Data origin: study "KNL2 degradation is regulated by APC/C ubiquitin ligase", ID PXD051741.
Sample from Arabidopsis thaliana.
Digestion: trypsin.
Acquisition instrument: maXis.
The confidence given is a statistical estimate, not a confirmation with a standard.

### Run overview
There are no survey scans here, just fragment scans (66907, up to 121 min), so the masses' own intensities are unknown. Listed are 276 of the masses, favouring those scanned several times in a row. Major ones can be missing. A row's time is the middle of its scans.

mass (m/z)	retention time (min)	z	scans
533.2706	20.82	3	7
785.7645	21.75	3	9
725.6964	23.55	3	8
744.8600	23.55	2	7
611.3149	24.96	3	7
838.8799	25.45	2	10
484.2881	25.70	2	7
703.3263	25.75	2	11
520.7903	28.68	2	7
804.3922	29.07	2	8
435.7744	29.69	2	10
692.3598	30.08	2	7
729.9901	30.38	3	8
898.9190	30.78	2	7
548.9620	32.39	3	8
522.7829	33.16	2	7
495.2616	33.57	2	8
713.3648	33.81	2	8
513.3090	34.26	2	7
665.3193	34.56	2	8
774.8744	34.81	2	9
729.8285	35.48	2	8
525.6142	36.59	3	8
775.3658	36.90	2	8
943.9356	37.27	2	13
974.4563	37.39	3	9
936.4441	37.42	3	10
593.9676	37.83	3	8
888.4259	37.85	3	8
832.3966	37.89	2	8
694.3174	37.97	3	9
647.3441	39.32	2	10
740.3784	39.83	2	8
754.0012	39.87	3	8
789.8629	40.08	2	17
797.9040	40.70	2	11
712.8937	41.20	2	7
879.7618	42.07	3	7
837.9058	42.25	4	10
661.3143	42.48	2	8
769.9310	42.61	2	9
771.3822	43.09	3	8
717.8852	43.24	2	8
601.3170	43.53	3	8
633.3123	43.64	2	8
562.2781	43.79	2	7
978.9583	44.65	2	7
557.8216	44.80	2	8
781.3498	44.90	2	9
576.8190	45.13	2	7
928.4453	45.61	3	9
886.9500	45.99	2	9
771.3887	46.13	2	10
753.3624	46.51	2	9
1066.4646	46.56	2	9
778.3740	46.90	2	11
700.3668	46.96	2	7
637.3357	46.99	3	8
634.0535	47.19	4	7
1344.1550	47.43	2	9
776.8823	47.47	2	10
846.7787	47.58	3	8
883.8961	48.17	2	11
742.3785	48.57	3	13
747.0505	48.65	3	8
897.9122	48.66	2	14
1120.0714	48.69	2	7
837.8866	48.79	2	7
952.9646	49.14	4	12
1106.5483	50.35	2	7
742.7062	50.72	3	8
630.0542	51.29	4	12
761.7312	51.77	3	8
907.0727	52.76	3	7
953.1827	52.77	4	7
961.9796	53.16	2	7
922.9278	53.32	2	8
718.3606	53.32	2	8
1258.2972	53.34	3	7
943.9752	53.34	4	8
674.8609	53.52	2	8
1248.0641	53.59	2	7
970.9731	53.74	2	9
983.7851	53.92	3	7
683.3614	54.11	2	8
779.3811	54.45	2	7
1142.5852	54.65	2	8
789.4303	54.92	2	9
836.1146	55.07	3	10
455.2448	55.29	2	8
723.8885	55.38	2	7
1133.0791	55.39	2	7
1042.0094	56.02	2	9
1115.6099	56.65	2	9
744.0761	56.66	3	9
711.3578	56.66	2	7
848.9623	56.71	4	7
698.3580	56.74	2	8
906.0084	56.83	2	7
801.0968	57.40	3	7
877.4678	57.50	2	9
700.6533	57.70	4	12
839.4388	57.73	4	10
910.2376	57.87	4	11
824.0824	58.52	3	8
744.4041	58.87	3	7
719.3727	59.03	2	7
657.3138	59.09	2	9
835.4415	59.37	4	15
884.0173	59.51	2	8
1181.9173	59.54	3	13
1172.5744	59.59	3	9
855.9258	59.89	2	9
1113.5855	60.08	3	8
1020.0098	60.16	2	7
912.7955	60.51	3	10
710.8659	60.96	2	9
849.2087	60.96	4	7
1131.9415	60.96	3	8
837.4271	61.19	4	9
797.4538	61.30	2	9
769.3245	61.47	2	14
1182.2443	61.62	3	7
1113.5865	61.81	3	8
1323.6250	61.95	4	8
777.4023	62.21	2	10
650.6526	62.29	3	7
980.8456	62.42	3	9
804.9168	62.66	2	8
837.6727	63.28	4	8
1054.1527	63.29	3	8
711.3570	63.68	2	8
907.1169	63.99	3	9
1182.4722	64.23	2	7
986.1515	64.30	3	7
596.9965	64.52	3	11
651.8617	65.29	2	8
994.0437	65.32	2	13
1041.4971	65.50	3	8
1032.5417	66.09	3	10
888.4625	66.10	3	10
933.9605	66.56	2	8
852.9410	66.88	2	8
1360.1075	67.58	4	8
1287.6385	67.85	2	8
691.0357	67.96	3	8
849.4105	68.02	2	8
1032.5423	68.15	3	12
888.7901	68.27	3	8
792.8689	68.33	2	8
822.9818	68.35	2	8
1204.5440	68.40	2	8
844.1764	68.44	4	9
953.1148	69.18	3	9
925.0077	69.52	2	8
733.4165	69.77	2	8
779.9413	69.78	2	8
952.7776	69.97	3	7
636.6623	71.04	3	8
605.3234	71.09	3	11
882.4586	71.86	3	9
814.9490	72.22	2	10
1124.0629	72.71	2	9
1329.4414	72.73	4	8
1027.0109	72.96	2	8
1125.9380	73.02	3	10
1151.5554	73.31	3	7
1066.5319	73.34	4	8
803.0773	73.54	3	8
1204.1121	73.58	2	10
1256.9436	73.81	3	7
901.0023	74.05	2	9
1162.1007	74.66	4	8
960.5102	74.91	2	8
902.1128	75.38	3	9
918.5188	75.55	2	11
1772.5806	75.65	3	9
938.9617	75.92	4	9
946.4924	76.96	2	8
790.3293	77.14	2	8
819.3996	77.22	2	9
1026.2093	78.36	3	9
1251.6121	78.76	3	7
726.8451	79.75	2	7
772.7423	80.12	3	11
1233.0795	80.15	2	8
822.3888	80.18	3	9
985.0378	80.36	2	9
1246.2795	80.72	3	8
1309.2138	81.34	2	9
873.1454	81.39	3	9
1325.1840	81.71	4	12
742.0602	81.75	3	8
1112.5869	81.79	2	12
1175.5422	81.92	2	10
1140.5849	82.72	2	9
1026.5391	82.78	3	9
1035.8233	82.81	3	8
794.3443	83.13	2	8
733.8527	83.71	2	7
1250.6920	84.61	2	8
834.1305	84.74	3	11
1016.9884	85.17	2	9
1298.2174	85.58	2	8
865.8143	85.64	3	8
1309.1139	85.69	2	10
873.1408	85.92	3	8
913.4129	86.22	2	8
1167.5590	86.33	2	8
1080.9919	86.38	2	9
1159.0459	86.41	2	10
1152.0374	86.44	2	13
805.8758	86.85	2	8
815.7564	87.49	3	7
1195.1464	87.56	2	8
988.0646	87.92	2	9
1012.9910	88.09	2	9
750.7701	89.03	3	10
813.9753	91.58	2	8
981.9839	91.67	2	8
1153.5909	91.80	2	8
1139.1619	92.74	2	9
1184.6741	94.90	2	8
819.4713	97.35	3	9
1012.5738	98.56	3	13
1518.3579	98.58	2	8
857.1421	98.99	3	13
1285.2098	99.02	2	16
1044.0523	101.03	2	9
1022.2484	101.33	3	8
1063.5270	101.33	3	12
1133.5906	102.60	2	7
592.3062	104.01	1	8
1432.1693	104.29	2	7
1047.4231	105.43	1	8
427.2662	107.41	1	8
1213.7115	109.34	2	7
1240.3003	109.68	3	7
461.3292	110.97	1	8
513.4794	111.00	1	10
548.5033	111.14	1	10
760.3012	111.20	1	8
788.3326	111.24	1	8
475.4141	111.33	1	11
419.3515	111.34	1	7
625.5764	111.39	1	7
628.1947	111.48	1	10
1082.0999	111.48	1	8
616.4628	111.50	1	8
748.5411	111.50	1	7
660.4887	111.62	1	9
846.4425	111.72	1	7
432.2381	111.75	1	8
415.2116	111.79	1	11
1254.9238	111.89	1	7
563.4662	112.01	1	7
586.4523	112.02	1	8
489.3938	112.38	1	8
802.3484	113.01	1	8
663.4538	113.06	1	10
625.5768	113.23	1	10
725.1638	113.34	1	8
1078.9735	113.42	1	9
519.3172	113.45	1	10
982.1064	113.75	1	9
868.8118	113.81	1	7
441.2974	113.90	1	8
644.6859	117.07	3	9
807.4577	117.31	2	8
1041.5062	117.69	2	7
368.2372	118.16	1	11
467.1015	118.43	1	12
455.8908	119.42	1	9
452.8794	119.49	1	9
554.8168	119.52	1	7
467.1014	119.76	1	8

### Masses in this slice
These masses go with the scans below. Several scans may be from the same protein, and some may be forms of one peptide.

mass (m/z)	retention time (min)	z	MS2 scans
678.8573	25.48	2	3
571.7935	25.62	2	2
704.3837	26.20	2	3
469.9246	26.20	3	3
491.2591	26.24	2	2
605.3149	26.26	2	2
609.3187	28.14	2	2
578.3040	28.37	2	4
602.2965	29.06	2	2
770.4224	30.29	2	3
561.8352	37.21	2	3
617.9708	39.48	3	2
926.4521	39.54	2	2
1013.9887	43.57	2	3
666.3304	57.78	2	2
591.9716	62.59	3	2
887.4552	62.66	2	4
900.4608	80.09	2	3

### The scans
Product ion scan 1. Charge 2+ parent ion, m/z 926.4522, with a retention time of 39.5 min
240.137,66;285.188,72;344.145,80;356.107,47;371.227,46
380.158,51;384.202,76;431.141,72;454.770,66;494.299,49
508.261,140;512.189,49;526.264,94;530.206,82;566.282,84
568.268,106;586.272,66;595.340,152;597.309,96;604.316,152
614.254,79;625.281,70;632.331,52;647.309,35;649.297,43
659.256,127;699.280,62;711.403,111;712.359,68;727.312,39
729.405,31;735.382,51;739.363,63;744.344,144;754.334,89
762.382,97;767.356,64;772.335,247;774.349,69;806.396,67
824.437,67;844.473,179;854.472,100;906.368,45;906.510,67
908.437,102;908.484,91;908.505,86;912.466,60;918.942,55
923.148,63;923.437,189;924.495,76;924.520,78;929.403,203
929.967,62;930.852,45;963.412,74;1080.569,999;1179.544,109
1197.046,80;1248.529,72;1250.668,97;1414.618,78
Rank 1: VEDEEGIPEHLESLQK
Match probability: 90%
Fragment matches: 1080.569 y(9); 772.335 b(7); 744.344 a(7); 659.256 b(6); 854.472 y(7); 1250.668 y(11); 344.145 b(3); 431.141 internal-DEEG; 371.227 y(3)-NH3

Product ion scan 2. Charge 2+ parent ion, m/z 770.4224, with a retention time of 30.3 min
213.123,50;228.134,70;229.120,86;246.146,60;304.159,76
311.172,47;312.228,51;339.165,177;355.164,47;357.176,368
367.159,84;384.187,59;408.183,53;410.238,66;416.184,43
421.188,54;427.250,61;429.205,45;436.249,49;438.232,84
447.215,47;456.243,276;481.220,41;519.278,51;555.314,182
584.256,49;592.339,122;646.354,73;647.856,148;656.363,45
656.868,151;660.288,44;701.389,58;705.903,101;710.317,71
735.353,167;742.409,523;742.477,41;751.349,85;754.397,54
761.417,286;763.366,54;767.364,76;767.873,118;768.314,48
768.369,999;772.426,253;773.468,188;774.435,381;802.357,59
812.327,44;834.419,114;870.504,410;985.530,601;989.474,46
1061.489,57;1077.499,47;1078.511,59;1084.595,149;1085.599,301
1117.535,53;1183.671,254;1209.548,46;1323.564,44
Rank 1: EVQVVDKPVIEER
Match probability: 99%
Fragment matches: 985.530 y(8); 742.409 y(6); 870.504 y(7); 357.176 b(3); 761.417 p-H2O++; 456.243 b(4); 1183.671 y(10); 555.314 b(5); 339.165 b(3)-H2O; 1084.595 y(9); 647.856 y(11)-NH3++; 592.339 y(10)++; 705.903 y(12)++; 229.120 b(2); 438.232 b(4)-H2O; 304.159 y(2); 228.134 internal-VQ; 427.250 y(7)-NH3++; 656.363 y(11)++; 416.184 y(3)-NH3

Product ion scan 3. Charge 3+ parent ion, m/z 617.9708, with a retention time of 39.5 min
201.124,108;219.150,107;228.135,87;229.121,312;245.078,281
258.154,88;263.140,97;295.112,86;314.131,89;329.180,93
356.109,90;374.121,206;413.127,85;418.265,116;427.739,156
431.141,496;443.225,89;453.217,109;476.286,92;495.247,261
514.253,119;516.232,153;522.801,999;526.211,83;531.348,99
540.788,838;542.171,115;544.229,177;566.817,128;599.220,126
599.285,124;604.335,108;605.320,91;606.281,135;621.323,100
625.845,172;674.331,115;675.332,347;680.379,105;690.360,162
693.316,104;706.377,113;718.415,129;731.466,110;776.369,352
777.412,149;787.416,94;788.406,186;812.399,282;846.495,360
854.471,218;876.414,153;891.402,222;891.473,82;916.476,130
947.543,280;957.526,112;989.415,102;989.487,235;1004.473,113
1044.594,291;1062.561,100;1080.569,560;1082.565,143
Rank 1: VEDEEGIPEHLESLQK
Match probability: 90%
Fragment matches: 540.788 y(9)++; 1080.569 y(9); 431.141 internal-DEEG; 229.121 b(2); 812.399 y(14)++; 854.471 y(7); 374.121 internal-EDE; 625.845 y(11)++; 690.360 y(12)++; 427.739 y(7)++; 201.124 a(2); 604.335 y(5); 693.316 internal-PEHLES; 1062.561 y(9)-H2O; 329.180 internal-SLQ; 356.109 internal-EDE-H2O

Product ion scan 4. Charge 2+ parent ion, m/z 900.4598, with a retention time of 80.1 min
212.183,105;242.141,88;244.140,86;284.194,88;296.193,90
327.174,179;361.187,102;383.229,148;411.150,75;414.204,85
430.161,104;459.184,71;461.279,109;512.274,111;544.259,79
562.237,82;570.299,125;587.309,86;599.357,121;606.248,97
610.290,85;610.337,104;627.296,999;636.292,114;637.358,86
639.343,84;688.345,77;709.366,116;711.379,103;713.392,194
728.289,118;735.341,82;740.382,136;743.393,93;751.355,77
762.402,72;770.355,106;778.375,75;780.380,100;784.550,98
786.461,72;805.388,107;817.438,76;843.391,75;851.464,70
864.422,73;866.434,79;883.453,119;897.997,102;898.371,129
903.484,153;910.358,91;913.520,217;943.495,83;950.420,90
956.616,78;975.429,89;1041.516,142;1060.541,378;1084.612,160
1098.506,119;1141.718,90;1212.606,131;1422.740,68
Rank 1: [Delta:H(2)C(2)]-VLGSEDLPVFALQDDR
Match probability: 40%
Fragment matches: 627.296 b(6); 1060.541 y(9); 383.229 b(4); 740.382 b(7); 709.366 y(12)++; 512.274 b(5); 296.193 b(3); 587.309 y(10)++; 864.422 y(7)

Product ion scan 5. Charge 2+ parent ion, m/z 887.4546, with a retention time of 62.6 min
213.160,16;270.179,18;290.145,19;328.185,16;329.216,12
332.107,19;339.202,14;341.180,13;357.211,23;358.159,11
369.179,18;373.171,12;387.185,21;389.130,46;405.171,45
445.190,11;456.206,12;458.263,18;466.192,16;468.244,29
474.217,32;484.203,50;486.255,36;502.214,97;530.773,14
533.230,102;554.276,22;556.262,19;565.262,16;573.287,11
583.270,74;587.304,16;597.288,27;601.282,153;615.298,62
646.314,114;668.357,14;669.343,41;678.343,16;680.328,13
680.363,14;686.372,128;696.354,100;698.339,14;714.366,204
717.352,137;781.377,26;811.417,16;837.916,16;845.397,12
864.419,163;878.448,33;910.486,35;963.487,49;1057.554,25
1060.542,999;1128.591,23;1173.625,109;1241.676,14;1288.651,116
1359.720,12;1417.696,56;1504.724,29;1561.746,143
Rank 1: VLGSEDLPVFALQDDR
Match probability: 99%
Fragment matches: 1060.542 y(9); 714.366 b(7); 864.419 y(7); 601.282 b(6); 1561.746 y(14); 717.352 y(6); 686.372 a(7); 1288.651 y(11); 646.314 y(5); 1173.625 y(10); 533.230 y(4); 696.354 b(7)-H2O; 583.270 b(6)-H2O; 1417.696 y(12); 963.487 y(8); 389.130 internal-GSED; 405.171 y(3); 486.255 b(5); 910.486 b(9); 878.448 p-H2O++; 1504.724 y(13); 468.244 b(5)-H2O; 781.377 y(14)++; 1057.554 b(10); 1128.591 b(11); 357.211 b(4); 387.185 internal-LGSE; 290.145 y(2); 332.107 internal-SED; 270.179 b(3); 458.263 a(5); 837.916 y(15)++; 811.417 b(8); 213.160 b(2); 339.202 b(4)-H2O; 530.773 y(9)++; 1241.676 b(12); 329.216 a(4); 573.287 a(6); 358.159 internal-EDL; 445.190 internal-SEDL

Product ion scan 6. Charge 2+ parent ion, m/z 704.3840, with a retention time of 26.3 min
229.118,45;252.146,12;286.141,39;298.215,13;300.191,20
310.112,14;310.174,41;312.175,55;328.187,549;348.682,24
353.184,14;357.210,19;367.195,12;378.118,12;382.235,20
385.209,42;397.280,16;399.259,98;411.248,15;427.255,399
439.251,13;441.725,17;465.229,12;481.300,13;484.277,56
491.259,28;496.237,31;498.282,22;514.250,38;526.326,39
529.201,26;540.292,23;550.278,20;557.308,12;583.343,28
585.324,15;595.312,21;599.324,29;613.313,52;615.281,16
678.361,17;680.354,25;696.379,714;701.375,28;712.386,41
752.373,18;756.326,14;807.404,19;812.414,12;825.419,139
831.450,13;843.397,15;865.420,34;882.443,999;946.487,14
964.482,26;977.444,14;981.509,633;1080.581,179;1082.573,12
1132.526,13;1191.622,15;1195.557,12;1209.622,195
Rank 1: VVEVVGEPTSVHR
Match probability: 99%
Fragment matches: 882.443 y(8); 696.379 y(6); 981.509 y(9); 328.187 b(3); 427.255 b(4); 1209.622 y(11); 1080.581 y(10); 825.419 y(7); 399.259 a(4); 312.175 y(2); 229.118 internal-VE; 385.209 internal-EVVG; 712.386 b(7); 310.174 b(3)-H2O; 286.141 internal-VGE; 526.326 b(5); 865.420 y(8)-NH3; 599.324 y(5); 491.259 y(9)++; 583.343 b(6); 964.482 y(9)-NH3; 498.282 y(4); 300.191 a(3); 807.404 y(7)-H2O; 441.725 y(8)++; 678.361 y(6)-H2O; 1191.622 y(11)-H2O; 411.248 y(3)

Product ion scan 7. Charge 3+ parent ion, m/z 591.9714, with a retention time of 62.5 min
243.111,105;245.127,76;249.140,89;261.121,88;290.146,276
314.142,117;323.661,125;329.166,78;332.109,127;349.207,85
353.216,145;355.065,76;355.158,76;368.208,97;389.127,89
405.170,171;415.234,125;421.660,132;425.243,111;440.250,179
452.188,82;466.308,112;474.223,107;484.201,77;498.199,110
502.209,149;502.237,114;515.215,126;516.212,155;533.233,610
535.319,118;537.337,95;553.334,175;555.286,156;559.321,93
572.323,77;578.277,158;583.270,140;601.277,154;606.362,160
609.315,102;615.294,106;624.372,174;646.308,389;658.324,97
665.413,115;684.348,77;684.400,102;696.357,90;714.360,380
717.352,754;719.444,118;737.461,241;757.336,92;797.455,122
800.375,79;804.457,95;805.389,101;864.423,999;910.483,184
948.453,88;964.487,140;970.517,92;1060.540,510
Same neutral mass as scan 5, at another charge and at about the same time. Recurring here: that scan's b(9), y(2), y(3), y(4), y(5), y(6), y(7) and y(9).
Rank 1: VLGSEDLPVFALQDDR
Match probability: 99%
Fragment matches: 864.423 y(7); 717.352 y(6); 533.233 y(4); 1060.540 y(9); 646.308 y(5); 714.360 b(7); 290.146 y(2); 910.483 b(9); 405.170 y(3); 516.212 y(4)-NH3; 601.277 b(6); 583.270 b(6)-H2O; 332.109 internal-SED; 515.215 y(4)-H2O; 415.234 internal-PVFA; 323.661 y(5)++; 696.357 b(7)-H2O; 389.127 internal-GSED

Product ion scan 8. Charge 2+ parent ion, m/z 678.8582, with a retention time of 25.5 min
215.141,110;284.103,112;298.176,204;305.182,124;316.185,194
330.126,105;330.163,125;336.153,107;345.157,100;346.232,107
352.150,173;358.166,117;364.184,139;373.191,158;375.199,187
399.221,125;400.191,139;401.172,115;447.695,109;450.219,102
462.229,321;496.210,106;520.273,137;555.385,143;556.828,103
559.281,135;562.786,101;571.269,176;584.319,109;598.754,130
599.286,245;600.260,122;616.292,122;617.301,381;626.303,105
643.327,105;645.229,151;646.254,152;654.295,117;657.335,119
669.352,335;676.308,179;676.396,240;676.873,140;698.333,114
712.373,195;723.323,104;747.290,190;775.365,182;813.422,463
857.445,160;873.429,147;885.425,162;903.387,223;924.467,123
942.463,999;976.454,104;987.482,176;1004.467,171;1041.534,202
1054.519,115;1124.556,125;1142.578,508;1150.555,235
Rank 1: TITVETIHSAER
Match probability: 99%
Fragment matches: 942.463 y(8); 1142.578 y(10); 813.422 y(7); 462.229 y(4); 599.286 y(5); 298.176 b(3)-H2O; 1041.534 y(9); 712.373 y(6); 316.185 b(3); 375.199 y(3); 1124.556 y(10)-H2O; 330.163 internal-TVE; 924.467 y(8)-H2O; 358.166 y(3)-NH3; 215.141 b(2); 562.786 y(10)-H2O++

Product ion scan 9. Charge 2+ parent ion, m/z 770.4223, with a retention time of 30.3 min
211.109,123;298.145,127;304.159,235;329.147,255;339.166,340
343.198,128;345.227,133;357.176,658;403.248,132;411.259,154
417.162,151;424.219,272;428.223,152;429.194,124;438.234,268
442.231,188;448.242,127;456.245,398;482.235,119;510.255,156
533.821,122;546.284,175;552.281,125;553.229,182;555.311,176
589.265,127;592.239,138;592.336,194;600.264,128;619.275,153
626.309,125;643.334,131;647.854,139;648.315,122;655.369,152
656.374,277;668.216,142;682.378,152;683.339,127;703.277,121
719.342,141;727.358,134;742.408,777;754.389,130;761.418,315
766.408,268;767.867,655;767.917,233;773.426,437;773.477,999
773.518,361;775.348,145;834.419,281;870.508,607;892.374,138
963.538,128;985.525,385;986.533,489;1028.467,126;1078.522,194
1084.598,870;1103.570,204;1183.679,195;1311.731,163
Same precursor as scan 2 and at about the same time. The peaks in common include scan 2's y(2), y(6), y(7), y(8), y(9), y(10), y(10)++ and y(11)++.
Rank 1: EVQVVDKPVIEER
Match probability: 99%
Fragment matches: 1084.598 y(9); 742.408 y(6); 357.176 b(3); 870.508 y(7); 456.245 b(4); 985.525 y(8); 339.166 b(3)-H2O; 761.418 p-H2O++; 656.374 y(11)++; 438.234 b(4)-H2O; 304.159 y(2); 1183.679 y(10); 592.336 y(10)++; 442.231 internal-QVVD; 555.311 b(5); 546.284 y(4); 1311.731 y(11); 647.854 y(11)-NH3++; 343.198 internal-VDK; 448.242 b(8)++; 211.109 b(2)-H2O

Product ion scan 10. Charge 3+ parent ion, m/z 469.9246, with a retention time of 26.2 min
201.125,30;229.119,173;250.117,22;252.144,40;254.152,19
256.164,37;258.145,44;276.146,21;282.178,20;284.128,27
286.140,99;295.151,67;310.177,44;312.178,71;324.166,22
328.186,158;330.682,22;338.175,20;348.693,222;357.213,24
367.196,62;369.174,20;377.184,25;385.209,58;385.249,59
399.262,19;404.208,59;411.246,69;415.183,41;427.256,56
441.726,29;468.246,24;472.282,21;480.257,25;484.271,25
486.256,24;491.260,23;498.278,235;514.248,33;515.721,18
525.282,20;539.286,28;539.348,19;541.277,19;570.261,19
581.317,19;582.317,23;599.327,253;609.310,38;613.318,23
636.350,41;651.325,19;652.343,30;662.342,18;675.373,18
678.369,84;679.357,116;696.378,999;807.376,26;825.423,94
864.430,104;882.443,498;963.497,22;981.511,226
The same neutral mass as scan 6, at another charge and at about the same time. Shared peaks include that scan's y(4), y(5), y(6), y(7), y(8), y(8)++, y(9) and y(9)++.
Rank 1: VVEVVGEPTSVHR
Match probability: 98%
Fragment matches: 696.378 y(6); 882.443 y(8); 599.327 y(5); 498.278 y(4); 981.511 y(9); 348.693 y(6)++; 229.119 internal-VE; 328.186 b(3); 679.357 y(6)-NH3; 864.430 y(8)-H2O; 286.140 internal-VGE; 825.423 y(7); 678.369 y(6)-H2O; 312.178 y(2); 411.246 y(3); 295.151 y(2)-NH3; 404.208 y(7)-H2O++; 385.209 internal-EVVG; 427.256 b(4); 310.177 b(3)-H2O; 415.183 internal-EPTS; 256.164 internal-VVG; 201.125 internal-VE-CO; 441.726 y(8)++; 491.260 y(9)++; 963.497 y(9)-H2O; 324.166 internal-SVH; 399.262 a(4); 581.317 y(5)-H2O

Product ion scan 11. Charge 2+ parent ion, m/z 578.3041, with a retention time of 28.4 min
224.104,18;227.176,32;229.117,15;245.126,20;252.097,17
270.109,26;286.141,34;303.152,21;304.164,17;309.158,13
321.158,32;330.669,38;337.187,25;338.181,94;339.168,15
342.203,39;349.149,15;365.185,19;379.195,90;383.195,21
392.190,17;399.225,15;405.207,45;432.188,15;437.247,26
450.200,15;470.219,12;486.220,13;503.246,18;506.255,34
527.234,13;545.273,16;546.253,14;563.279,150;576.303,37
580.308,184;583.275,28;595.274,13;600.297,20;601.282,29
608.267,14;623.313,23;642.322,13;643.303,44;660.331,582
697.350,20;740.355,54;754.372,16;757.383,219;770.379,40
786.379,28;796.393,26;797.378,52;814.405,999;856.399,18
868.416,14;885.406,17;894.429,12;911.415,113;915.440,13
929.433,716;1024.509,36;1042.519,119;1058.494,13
Rank 1: ILDGPPGTTER
Match probability: 99%
Fragment matches: 814.405 y(8); 929.433 y(9); 660.331 y(6); 757.383 y(7); 563.279 y(5); 1042.519 y(10); 911.415 y(9)-H2O; 379.195 y(7)++; 740.355 y(7)-NH3; 797.378 y(8)-NH3; 405.207 y(3); 643.303 y(6)-NH3; 342.203 b(3); 330.669 y(6)++; 1024.509 y(10)-H2O; 506.255 y(4); 286.141 internal-LDG; 227.176 b(2); 583.275 internal-PPGTTE; 796.393 y(8)-H2O; 270.109 internal-DGP; 383.195 internal-LDGP; 304.164 y(2); 545.273 y(5)-H2O; 399.225 b(4); 229.117 internal-LD; 546.253 y(5)-NH3; 309.158 internal-GPPG; 642.322 y(6)-H2O; 486.220 internal-PGTTE

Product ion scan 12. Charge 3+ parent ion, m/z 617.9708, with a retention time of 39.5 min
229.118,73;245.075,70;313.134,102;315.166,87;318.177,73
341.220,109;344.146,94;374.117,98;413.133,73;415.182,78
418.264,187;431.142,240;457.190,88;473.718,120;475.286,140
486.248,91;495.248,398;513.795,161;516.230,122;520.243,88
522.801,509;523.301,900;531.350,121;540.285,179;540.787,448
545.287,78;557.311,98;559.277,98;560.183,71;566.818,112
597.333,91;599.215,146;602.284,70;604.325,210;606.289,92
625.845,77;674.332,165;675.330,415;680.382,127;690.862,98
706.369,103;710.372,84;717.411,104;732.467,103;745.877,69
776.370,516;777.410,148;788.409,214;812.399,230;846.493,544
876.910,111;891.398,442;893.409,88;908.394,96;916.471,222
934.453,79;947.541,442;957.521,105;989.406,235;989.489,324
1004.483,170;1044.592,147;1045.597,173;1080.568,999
The same precursor as scan 3 and at about the same time. Recurring here: that scan's b(2), y(5), y(9), y(9)++, y(11)++ and y(14)++.
Rank 1: VEDEEGIPEHLESLQK
Match probability: 99%
Fragment matches: 1080.568 y(9); 540.787 y(9)++; 431.142 internal-DEEG; 812.399 y(14)++; 604.325 y(5); 475.286 y(4); 876.910 y(15)++; 717.411 y(6); 374.117 internal-EDE; 344.146 b(3); 606.289 internal-PEHLE; 597.333 y(10)++; 625.845 y(11)++; 229.118 b(2); 745.877 y(13)-H2O++

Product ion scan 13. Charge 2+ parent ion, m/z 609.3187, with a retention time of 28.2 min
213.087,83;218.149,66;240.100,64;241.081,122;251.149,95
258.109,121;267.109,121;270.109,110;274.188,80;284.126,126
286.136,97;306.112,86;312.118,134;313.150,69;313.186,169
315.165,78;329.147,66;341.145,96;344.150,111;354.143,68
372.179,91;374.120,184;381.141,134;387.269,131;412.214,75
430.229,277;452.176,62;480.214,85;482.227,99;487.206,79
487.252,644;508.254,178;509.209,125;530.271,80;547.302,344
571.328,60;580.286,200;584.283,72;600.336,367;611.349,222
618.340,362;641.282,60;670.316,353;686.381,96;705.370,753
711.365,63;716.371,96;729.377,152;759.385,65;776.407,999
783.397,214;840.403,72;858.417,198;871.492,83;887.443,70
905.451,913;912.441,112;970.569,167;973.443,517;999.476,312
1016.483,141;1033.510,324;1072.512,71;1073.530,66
Rank 1: AIQEASAC[Carbamidomethyl]IVR
Match probability: 99%
Fragment matches: 776.407 y(7); 905.451 y(8); 705.370 y(6); 618.340 y(5); 547.302 y(4); 1033.510 y(9); 508.254 y(9)-H2O++; 313.186 b(3); 1016.483 y(9)-NH3; 387.269 y(3); 530.271 y(4)-NH3; 274.188 y(2); 887.443 y(8)-H2O; 329.147 internal-QEA; 759.385 y(7)-NH3
Apparently also in the isolation window: AAVDEELGPDAK, charge 2, m/z 607.80; its peaks: 218.149 y(2); 430.229 y(4); 487.252 y(5); 600.336 y(6); 729.377 y(7); 858.417 y(8); 973.443 y(9); 1072.512 y(10)

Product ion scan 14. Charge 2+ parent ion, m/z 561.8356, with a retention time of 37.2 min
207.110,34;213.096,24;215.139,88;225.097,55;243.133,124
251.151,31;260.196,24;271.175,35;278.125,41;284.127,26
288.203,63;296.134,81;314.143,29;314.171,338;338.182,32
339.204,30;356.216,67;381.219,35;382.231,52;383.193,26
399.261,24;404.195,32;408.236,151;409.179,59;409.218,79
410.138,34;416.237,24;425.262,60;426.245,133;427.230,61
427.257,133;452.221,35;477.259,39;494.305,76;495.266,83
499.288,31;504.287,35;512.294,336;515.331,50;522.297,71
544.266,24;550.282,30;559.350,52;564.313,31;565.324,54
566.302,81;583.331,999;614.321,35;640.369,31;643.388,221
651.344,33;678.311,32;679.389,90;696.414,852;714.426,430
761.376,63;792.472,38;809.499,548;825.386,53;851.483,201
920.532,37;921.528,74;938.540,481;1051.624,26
Rank 1: ALELIASHLR
Match probability: 99%
Fragment matches: 583.331 y(5); 696.414 y(6); 809.499 y(7); 938.540 y(8); 314.171 b(3); 512.294 y(4); 408.236 y(3)-NH3; 427.257 b(4); 243.133 internal-LE; 679.389 y(6)-NH3; 215.139 internal-LE-CO; 495.266 y(4)-NH3; 296.134 internal-ASH; 566.302 y(5)-NH3; 409.218 internal-IASH; 356.216 internal-LEL; 288.203 y(2); 425.262 y(3); 225.097 internal-SH; 565.324 y(5)-H2O; 278.125 internal-ASH-H2O; 792.472 y(7)-NH3; 920.532 y(8)-H2O; 271.175 y(2)-NH3; 338.182 internal-SHL; 251.151 internal-HL; 1051.624 y(9); 399.261 a(4)

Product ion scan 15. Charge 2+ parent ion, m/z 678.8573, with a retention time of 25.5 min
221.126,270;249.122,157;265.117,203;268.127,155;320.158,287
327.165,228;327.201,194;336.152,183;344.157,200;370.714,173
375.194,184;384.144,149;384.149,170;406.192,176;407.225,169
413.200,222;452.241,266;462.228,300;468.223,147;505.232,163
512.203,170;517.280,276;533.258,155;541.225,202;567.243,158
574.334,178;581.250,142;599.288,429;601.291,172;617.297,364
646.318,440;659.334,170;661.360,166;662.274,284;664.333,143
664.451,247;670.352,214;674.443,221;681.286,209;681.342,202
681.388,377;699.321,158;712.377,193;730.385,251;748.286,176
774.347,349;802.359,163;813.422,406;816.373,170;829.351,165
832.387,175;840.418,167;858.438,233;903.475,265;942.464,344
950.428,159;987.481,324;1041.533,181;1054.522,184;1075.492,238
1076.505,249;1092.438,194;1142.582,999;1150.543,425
The same precursor as scan 8 and at about the same time. Recurring here: scan 8's y(3), y(4), y(5), y(6), y(7), y(8), y(9) and y(10).
Rank 1: TITVETIHSAER
Match probability: 99%
Fragment matches: 1142.582 y(10); 599.288 y(5); 813.422 y(7); 942.464 y(8); 462.228 y(4); 670.352 p-NH3++; 712.377 y(6); 375.194 y(3); 1041.533 y(9)

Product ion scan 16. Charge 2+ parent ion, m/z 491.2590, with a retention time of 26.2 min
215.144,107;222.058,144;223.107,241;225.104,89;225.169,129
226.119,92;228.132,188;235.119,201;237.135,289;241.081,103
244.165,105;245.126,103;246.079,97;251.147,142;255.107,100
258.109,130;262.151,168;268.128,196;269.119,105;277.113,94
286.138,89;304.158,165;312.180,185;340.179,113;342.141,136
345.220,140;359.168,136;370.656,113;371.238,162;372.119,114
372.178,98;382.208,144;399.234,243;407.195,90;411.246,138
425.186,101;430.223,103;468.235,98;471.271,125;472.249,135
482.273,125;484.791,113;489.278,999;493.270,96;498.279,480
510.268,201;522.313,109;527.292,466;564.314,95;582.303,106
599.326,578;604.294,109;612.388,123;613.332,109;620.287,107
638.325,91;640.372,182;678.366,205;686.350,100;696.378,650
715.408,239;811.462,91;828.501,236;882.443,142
Against scan 10, the neutral mass is about 426.25 Da lighter. Recurring here: that scan's y(2), y(3), y(4), y(5), y(6) and y(8).
Rank 1: VGEPTSVHR
Match probability: 99%
Fragment matches: 696.378 y(6); 599.326 y(5); 498.279 y(4); 678.366 y(6)-H2O; 268.128 b(3)-H2O; 312.180 y(2); 882.443 y(8); 411.246 y(3); 340.179 y(6)-NH3++; 582.303 y(5)-NH3; 286.138 b(3)

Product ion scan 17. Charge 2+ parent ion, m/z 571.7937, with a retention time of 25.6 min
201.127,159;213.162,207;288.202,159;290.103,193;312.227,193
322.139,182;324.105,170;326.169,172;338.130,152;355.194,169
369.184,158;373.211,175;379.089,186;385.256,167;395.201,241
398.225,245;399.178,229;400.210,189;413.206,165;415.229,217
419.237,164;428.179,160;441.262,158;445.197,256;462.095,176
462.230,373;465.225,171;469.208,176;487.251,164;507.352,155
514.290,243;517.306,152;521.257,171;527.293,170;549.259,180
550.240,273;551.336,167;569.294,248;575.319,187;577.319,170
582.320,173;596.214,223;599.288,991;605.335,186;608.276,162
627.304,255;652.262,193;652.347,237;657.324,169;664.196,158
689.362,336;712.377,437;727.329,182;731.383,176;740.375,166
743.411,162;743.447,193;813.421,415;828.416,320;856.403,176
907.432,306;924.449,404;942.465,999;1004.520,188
Compared with scan 15, this peptide measures about 214.13 Da lighter. Shared peaks include scan 15's y(4), y(5), y(6), y(7) and y(8).
Rank 1: TVETIHSAER
Match probability: 99%
Fragment matches: 942.465 y(8); 599.288 y(5); 712.377 y(6); 813.421 y(7); 924.449 y(8)-H2O; 462.230 y(4); 413.206 b(4)-H2O; 201.127 b(2)

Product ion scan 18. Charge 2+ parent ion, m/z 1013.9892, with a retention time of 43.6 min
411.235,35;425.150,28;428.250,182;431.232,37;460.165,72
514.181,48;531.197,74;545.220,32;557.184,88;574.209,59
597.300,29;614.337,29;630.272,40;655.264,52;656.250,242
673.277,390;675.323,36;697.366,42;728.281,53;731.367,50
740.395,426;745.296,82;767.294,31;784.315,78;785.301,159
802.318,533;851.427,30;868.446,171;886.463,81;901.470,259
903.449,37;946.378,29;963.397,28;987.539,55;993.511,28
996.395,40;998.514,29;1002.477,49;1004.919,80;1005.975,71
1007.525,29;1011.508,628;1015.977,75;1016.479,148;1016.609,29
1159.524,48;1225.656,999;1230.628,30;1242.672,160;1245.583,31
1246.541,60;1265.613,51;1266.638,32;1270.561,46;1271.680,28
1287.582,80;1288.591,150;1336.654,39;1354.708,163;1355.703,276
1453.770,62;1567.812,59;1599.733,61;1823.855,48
Rank 1: GADSENVEPLFQPTNPSPK
Match probability: 90%
Fragment matches: 1225.656 y(11); 802.318 b(8); 740.395 y(7); 673.277 b(7); 656.250 b(7)-NH3; 428.250 y(4); 868.446 y(8); 1354.708 y(12); 785.301 b(8)-NH3; 557.184 b(6)-NH3; 1287.582 b(12); 784.315 b(8)-H2O; 460.165 b(5); 1453.770 y(13); 1599.733 b(15); 574.209 b(6); 1567.812 y(14); 655.264 b(7)-H2O; 1159.524 b(11); 1270.561 b(12)-NH3; 851.427 y(8)-NH3

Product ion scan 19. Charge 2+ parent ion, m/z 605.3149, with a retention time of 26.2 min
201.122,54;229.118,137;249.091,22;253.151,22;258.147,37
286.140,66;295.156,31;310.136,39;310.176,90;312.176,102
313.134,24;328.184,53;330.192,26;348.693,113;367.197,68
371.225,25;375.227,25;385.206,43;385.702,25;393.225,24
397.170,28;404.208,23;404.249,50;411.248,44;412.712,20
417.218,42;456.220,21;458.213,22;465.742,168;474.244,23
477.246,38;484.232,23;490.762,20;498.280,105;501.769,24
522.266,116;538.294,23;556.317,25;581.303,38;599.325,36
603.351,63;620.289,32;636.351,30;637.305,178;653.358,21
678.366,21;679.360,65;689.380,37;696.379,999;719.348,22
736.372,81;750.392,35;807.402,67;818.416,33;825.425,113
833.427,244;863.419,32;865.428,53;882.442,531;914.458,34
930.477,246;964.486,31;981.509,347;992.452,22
Against scan 10, the neutral mass is about 198.14 Da lighter. Shared peaks include that scan's y(3), y(4), y(5), y(6), y(6)++, y(7), y(8) and y(9). Shifted by that mass: that scan's b(4) to 229.118 (b(2) here).
Rank 1: EVVGEPTSVHR
Match probability: 99%
Fragment matches: 696.379 y(6); 882.442 y(8); 981.509 y(9); 229.118 b(2); 522.266 internal-PTSVH; 825.425 y(7); 348.693 y(6)++; 498.280 y(4); 312.176 y(2); 310.176 b(3)-H2O; 367.197 b(4)-H2O; 807.402 y(7)-H2O; 286.140 internal-VGE; 679.360 y(6)-NH3; 201.122 a(2); 865.428 y(8)-NH3; 328.184 b(3); 411.248 y(3); 385.206 b(4); 599.325 y(5); 964.486 y(9)-NH3; 295.156 y(2)-NH3; 404.208 y(7)-H2O++; 678.366 y(6)-H2O

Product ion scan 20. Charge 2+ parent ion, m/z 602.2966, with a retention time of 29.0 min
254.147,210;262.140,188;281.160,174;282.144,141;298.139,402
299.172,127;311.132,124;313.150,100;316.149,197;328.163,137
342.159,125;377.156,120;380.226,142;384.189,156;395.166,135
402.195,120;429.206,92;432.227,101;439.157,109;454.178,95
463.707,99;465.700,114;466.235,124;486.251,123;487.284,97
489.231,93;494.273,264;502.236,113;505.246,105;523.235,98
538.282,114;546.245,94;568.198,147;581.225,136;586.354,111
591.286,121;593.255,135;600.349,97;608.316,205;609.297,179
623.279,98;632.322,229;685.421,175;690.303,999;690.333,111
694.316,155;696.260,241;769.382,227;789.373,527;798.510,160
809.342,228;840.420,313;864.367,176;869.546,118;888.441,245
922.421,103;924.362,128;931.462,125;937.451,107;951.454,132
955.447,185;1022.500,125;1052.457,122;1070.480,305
Rank 1: DTVVVPESSDR
Match probability: 90%
Fragment matches: 690.303 y(6); 789.373 y(7); 298.139 b(3)-H2O; 888.441 y(8); 316.149 b(3); 593.255 y(5)

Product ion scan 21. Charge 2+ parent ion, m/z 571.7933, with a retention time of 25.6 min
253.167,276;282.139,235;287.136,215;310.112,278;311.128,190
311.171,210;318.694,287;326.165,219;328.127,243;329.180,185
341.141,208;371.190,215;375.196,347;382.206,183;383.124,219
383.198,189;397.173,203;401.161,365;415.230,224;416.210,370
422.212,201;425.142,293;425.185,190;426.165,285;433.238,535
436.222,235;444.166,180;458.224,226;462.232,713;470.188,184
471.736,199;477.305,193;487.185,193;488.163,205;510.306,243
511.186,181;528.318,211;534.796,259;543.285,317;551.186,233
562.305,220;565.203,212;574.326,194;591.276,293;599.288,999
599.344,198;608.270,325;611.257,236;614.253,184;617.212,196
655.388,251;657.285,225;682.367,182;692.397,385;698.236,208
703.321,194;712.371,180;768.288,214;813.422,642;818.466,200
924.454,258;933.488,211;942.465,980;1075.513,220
Same precursor as scan 17 and at about the same time. Shared peaks include that scan's y(4), y(5), y(6), y(7) and y(8).
Rank 1: TVETIHSAER
Match probability: 99%
Fragment matches: 599.288 y(5); 942.465 y(8); 462.232 y(4); 813.422 y(7); 375.196 y(3); 924.454 y(8)-H2O; 287.136 y(2)-NH3; 471.736 y(8)++; 712.371 y(6)

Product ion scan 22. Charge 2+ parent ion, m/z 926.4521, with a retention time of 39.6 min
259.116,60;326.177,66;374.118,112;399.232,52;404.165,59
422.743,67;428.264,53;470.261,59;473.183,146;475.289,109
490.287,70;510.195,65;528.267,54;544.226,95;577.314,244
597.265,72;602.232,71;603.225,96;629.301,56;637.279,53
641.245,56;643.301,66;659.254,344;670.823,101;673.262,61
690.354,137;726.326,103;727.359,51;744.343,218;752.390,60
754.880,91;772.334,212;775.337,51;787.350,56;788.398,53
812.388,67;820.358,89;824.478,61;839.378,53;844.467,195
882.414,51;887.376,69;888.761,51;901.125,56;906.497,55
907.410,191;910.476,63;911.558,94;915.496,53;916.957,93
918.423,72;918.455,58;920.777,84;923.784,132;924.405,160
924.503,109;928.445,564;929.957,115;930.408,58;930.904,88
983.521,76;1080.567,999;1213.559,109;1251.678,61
The same precursor as scan 1 and at about the same time. Shared peaks include scan 1's b(6), b(7) and y(9).
Rank 1: VEDEEGIPEHLESLQK
Match probability: 99%
Fragment matches: 1080.567 y(9); 659.254 b(6); 744.343 a(7); 772.334 b(7); 473.183 b(4); 690.354 y(12)++; 374.118 internal-EDE; 475.289 y(4); 754.880 y(13)++; 983.521 y(8); 602.232 b(5); 812.388 y(14)++; 641.245 b(6)-H2O

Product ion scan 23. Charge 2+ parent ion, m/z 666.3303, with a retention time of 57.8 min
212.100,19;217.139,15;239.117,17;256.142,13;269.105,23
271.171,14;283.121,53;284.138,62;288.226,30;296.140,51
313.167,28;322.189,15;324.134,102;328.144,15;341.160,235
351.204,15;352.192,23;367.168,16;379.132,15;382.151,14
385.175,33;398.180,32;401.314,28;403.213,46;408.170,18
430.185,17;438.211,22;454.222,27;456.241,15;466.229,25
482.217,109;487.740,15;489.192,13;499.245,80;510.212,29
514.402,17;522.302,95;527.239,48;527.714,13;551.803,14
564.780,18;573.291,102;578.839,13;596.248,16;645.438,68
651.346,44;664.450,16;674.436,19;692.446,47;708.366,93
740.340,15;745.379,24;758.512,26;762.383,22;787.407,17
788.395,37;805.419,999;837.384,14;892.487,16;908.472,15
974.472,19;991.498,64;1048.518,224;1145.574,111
Rank 1: WPGWPGETVFR
Match probability: 99%
Fragment matches: 805.419 y(7); 341.160 b(3); 1048.518 y(9); 1145.574 y(10); 573.291 y(10)++; 522.302 y(4); 708.366 y(6); 499.245 a(4); 991.498 y(8); 284.138 b(2); 527.239 b(4); 403.213 y(7)++; 651.346 y(5); 788.395 y(7)-NH3; 398.180 internal-GWPG; 313.167 a(3); 438.211 internal-PGWP; 974.472 y(8)-NH3; 564.780 y(10)-NH3++; 787.407 y(7)-H2O; 487.740 y(8)-NH3++; 322.189 y(2); 256.142 a(2)

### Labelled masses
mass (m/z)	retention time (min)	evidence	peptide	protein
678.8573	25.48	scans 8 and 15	TITVETIHSAER	T16K5.150
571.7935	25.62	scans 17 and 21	TVETIHSAER	T16K5.150
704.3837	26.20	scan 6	VVEVVGEPTSVHR	FLK
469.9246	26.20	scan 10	VVEVVGEPTSVHR	FLK
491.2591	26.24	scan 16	VGEPTSVHR	FLK
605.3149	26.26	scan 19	EVVGEPTSVHR	FLK
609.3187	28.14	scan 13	AIQEASAC[Carbamidomethyl]IVR	FLK
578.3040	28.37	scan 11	ILDGPPGTTER	FLK
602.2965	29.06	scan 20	DTVVVPESSDR	T16K5.150
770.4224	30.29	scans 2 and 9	EVQVVDKPVIEER	T16K5.150
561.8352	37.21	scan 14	ALELIASHLR	FLK
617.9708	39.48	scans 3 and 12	VEDEEGIPEHLESLQK	FLK
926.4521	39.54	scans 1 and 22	VEDEEGIPEHLESLQK	FLK
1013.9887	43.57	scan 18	GADSENVEPLFQPTNPSPK	T16K5.150
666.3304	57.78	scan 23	WPGWPGETVFR	FLK
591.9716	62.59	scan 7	VLGSEDLPVFALQDDR	FLK
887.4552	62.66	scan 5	VLGSEDLPVFALQDDR	FLK
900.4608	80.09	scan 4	[Delta:H(2)C(2)]-VLGSEDLPVFALQDDR (only a guess)	FLK, if the peptide is right

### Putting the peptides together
- Scans 1, 3, 5, 6, 7, 10, 11, 12, 13, 14, 16, 19, 22 and 23: 9 peptides of Flowering locus K homology domain (FLK, Q9SR13). These scans cover residues 149-164, 180-190, 222-232 and 301-350 of its 577 residues. Scan 4 may belong here too.
- Scans 2, 8, 9, 15, 17, 18, 20 and 21: 5 peptides of AT3g49800/T16K5_150 (T16K5.150, Q9M2X8). These scans cover residues 278-307, 315-326 and 340-352 of its 428 residues.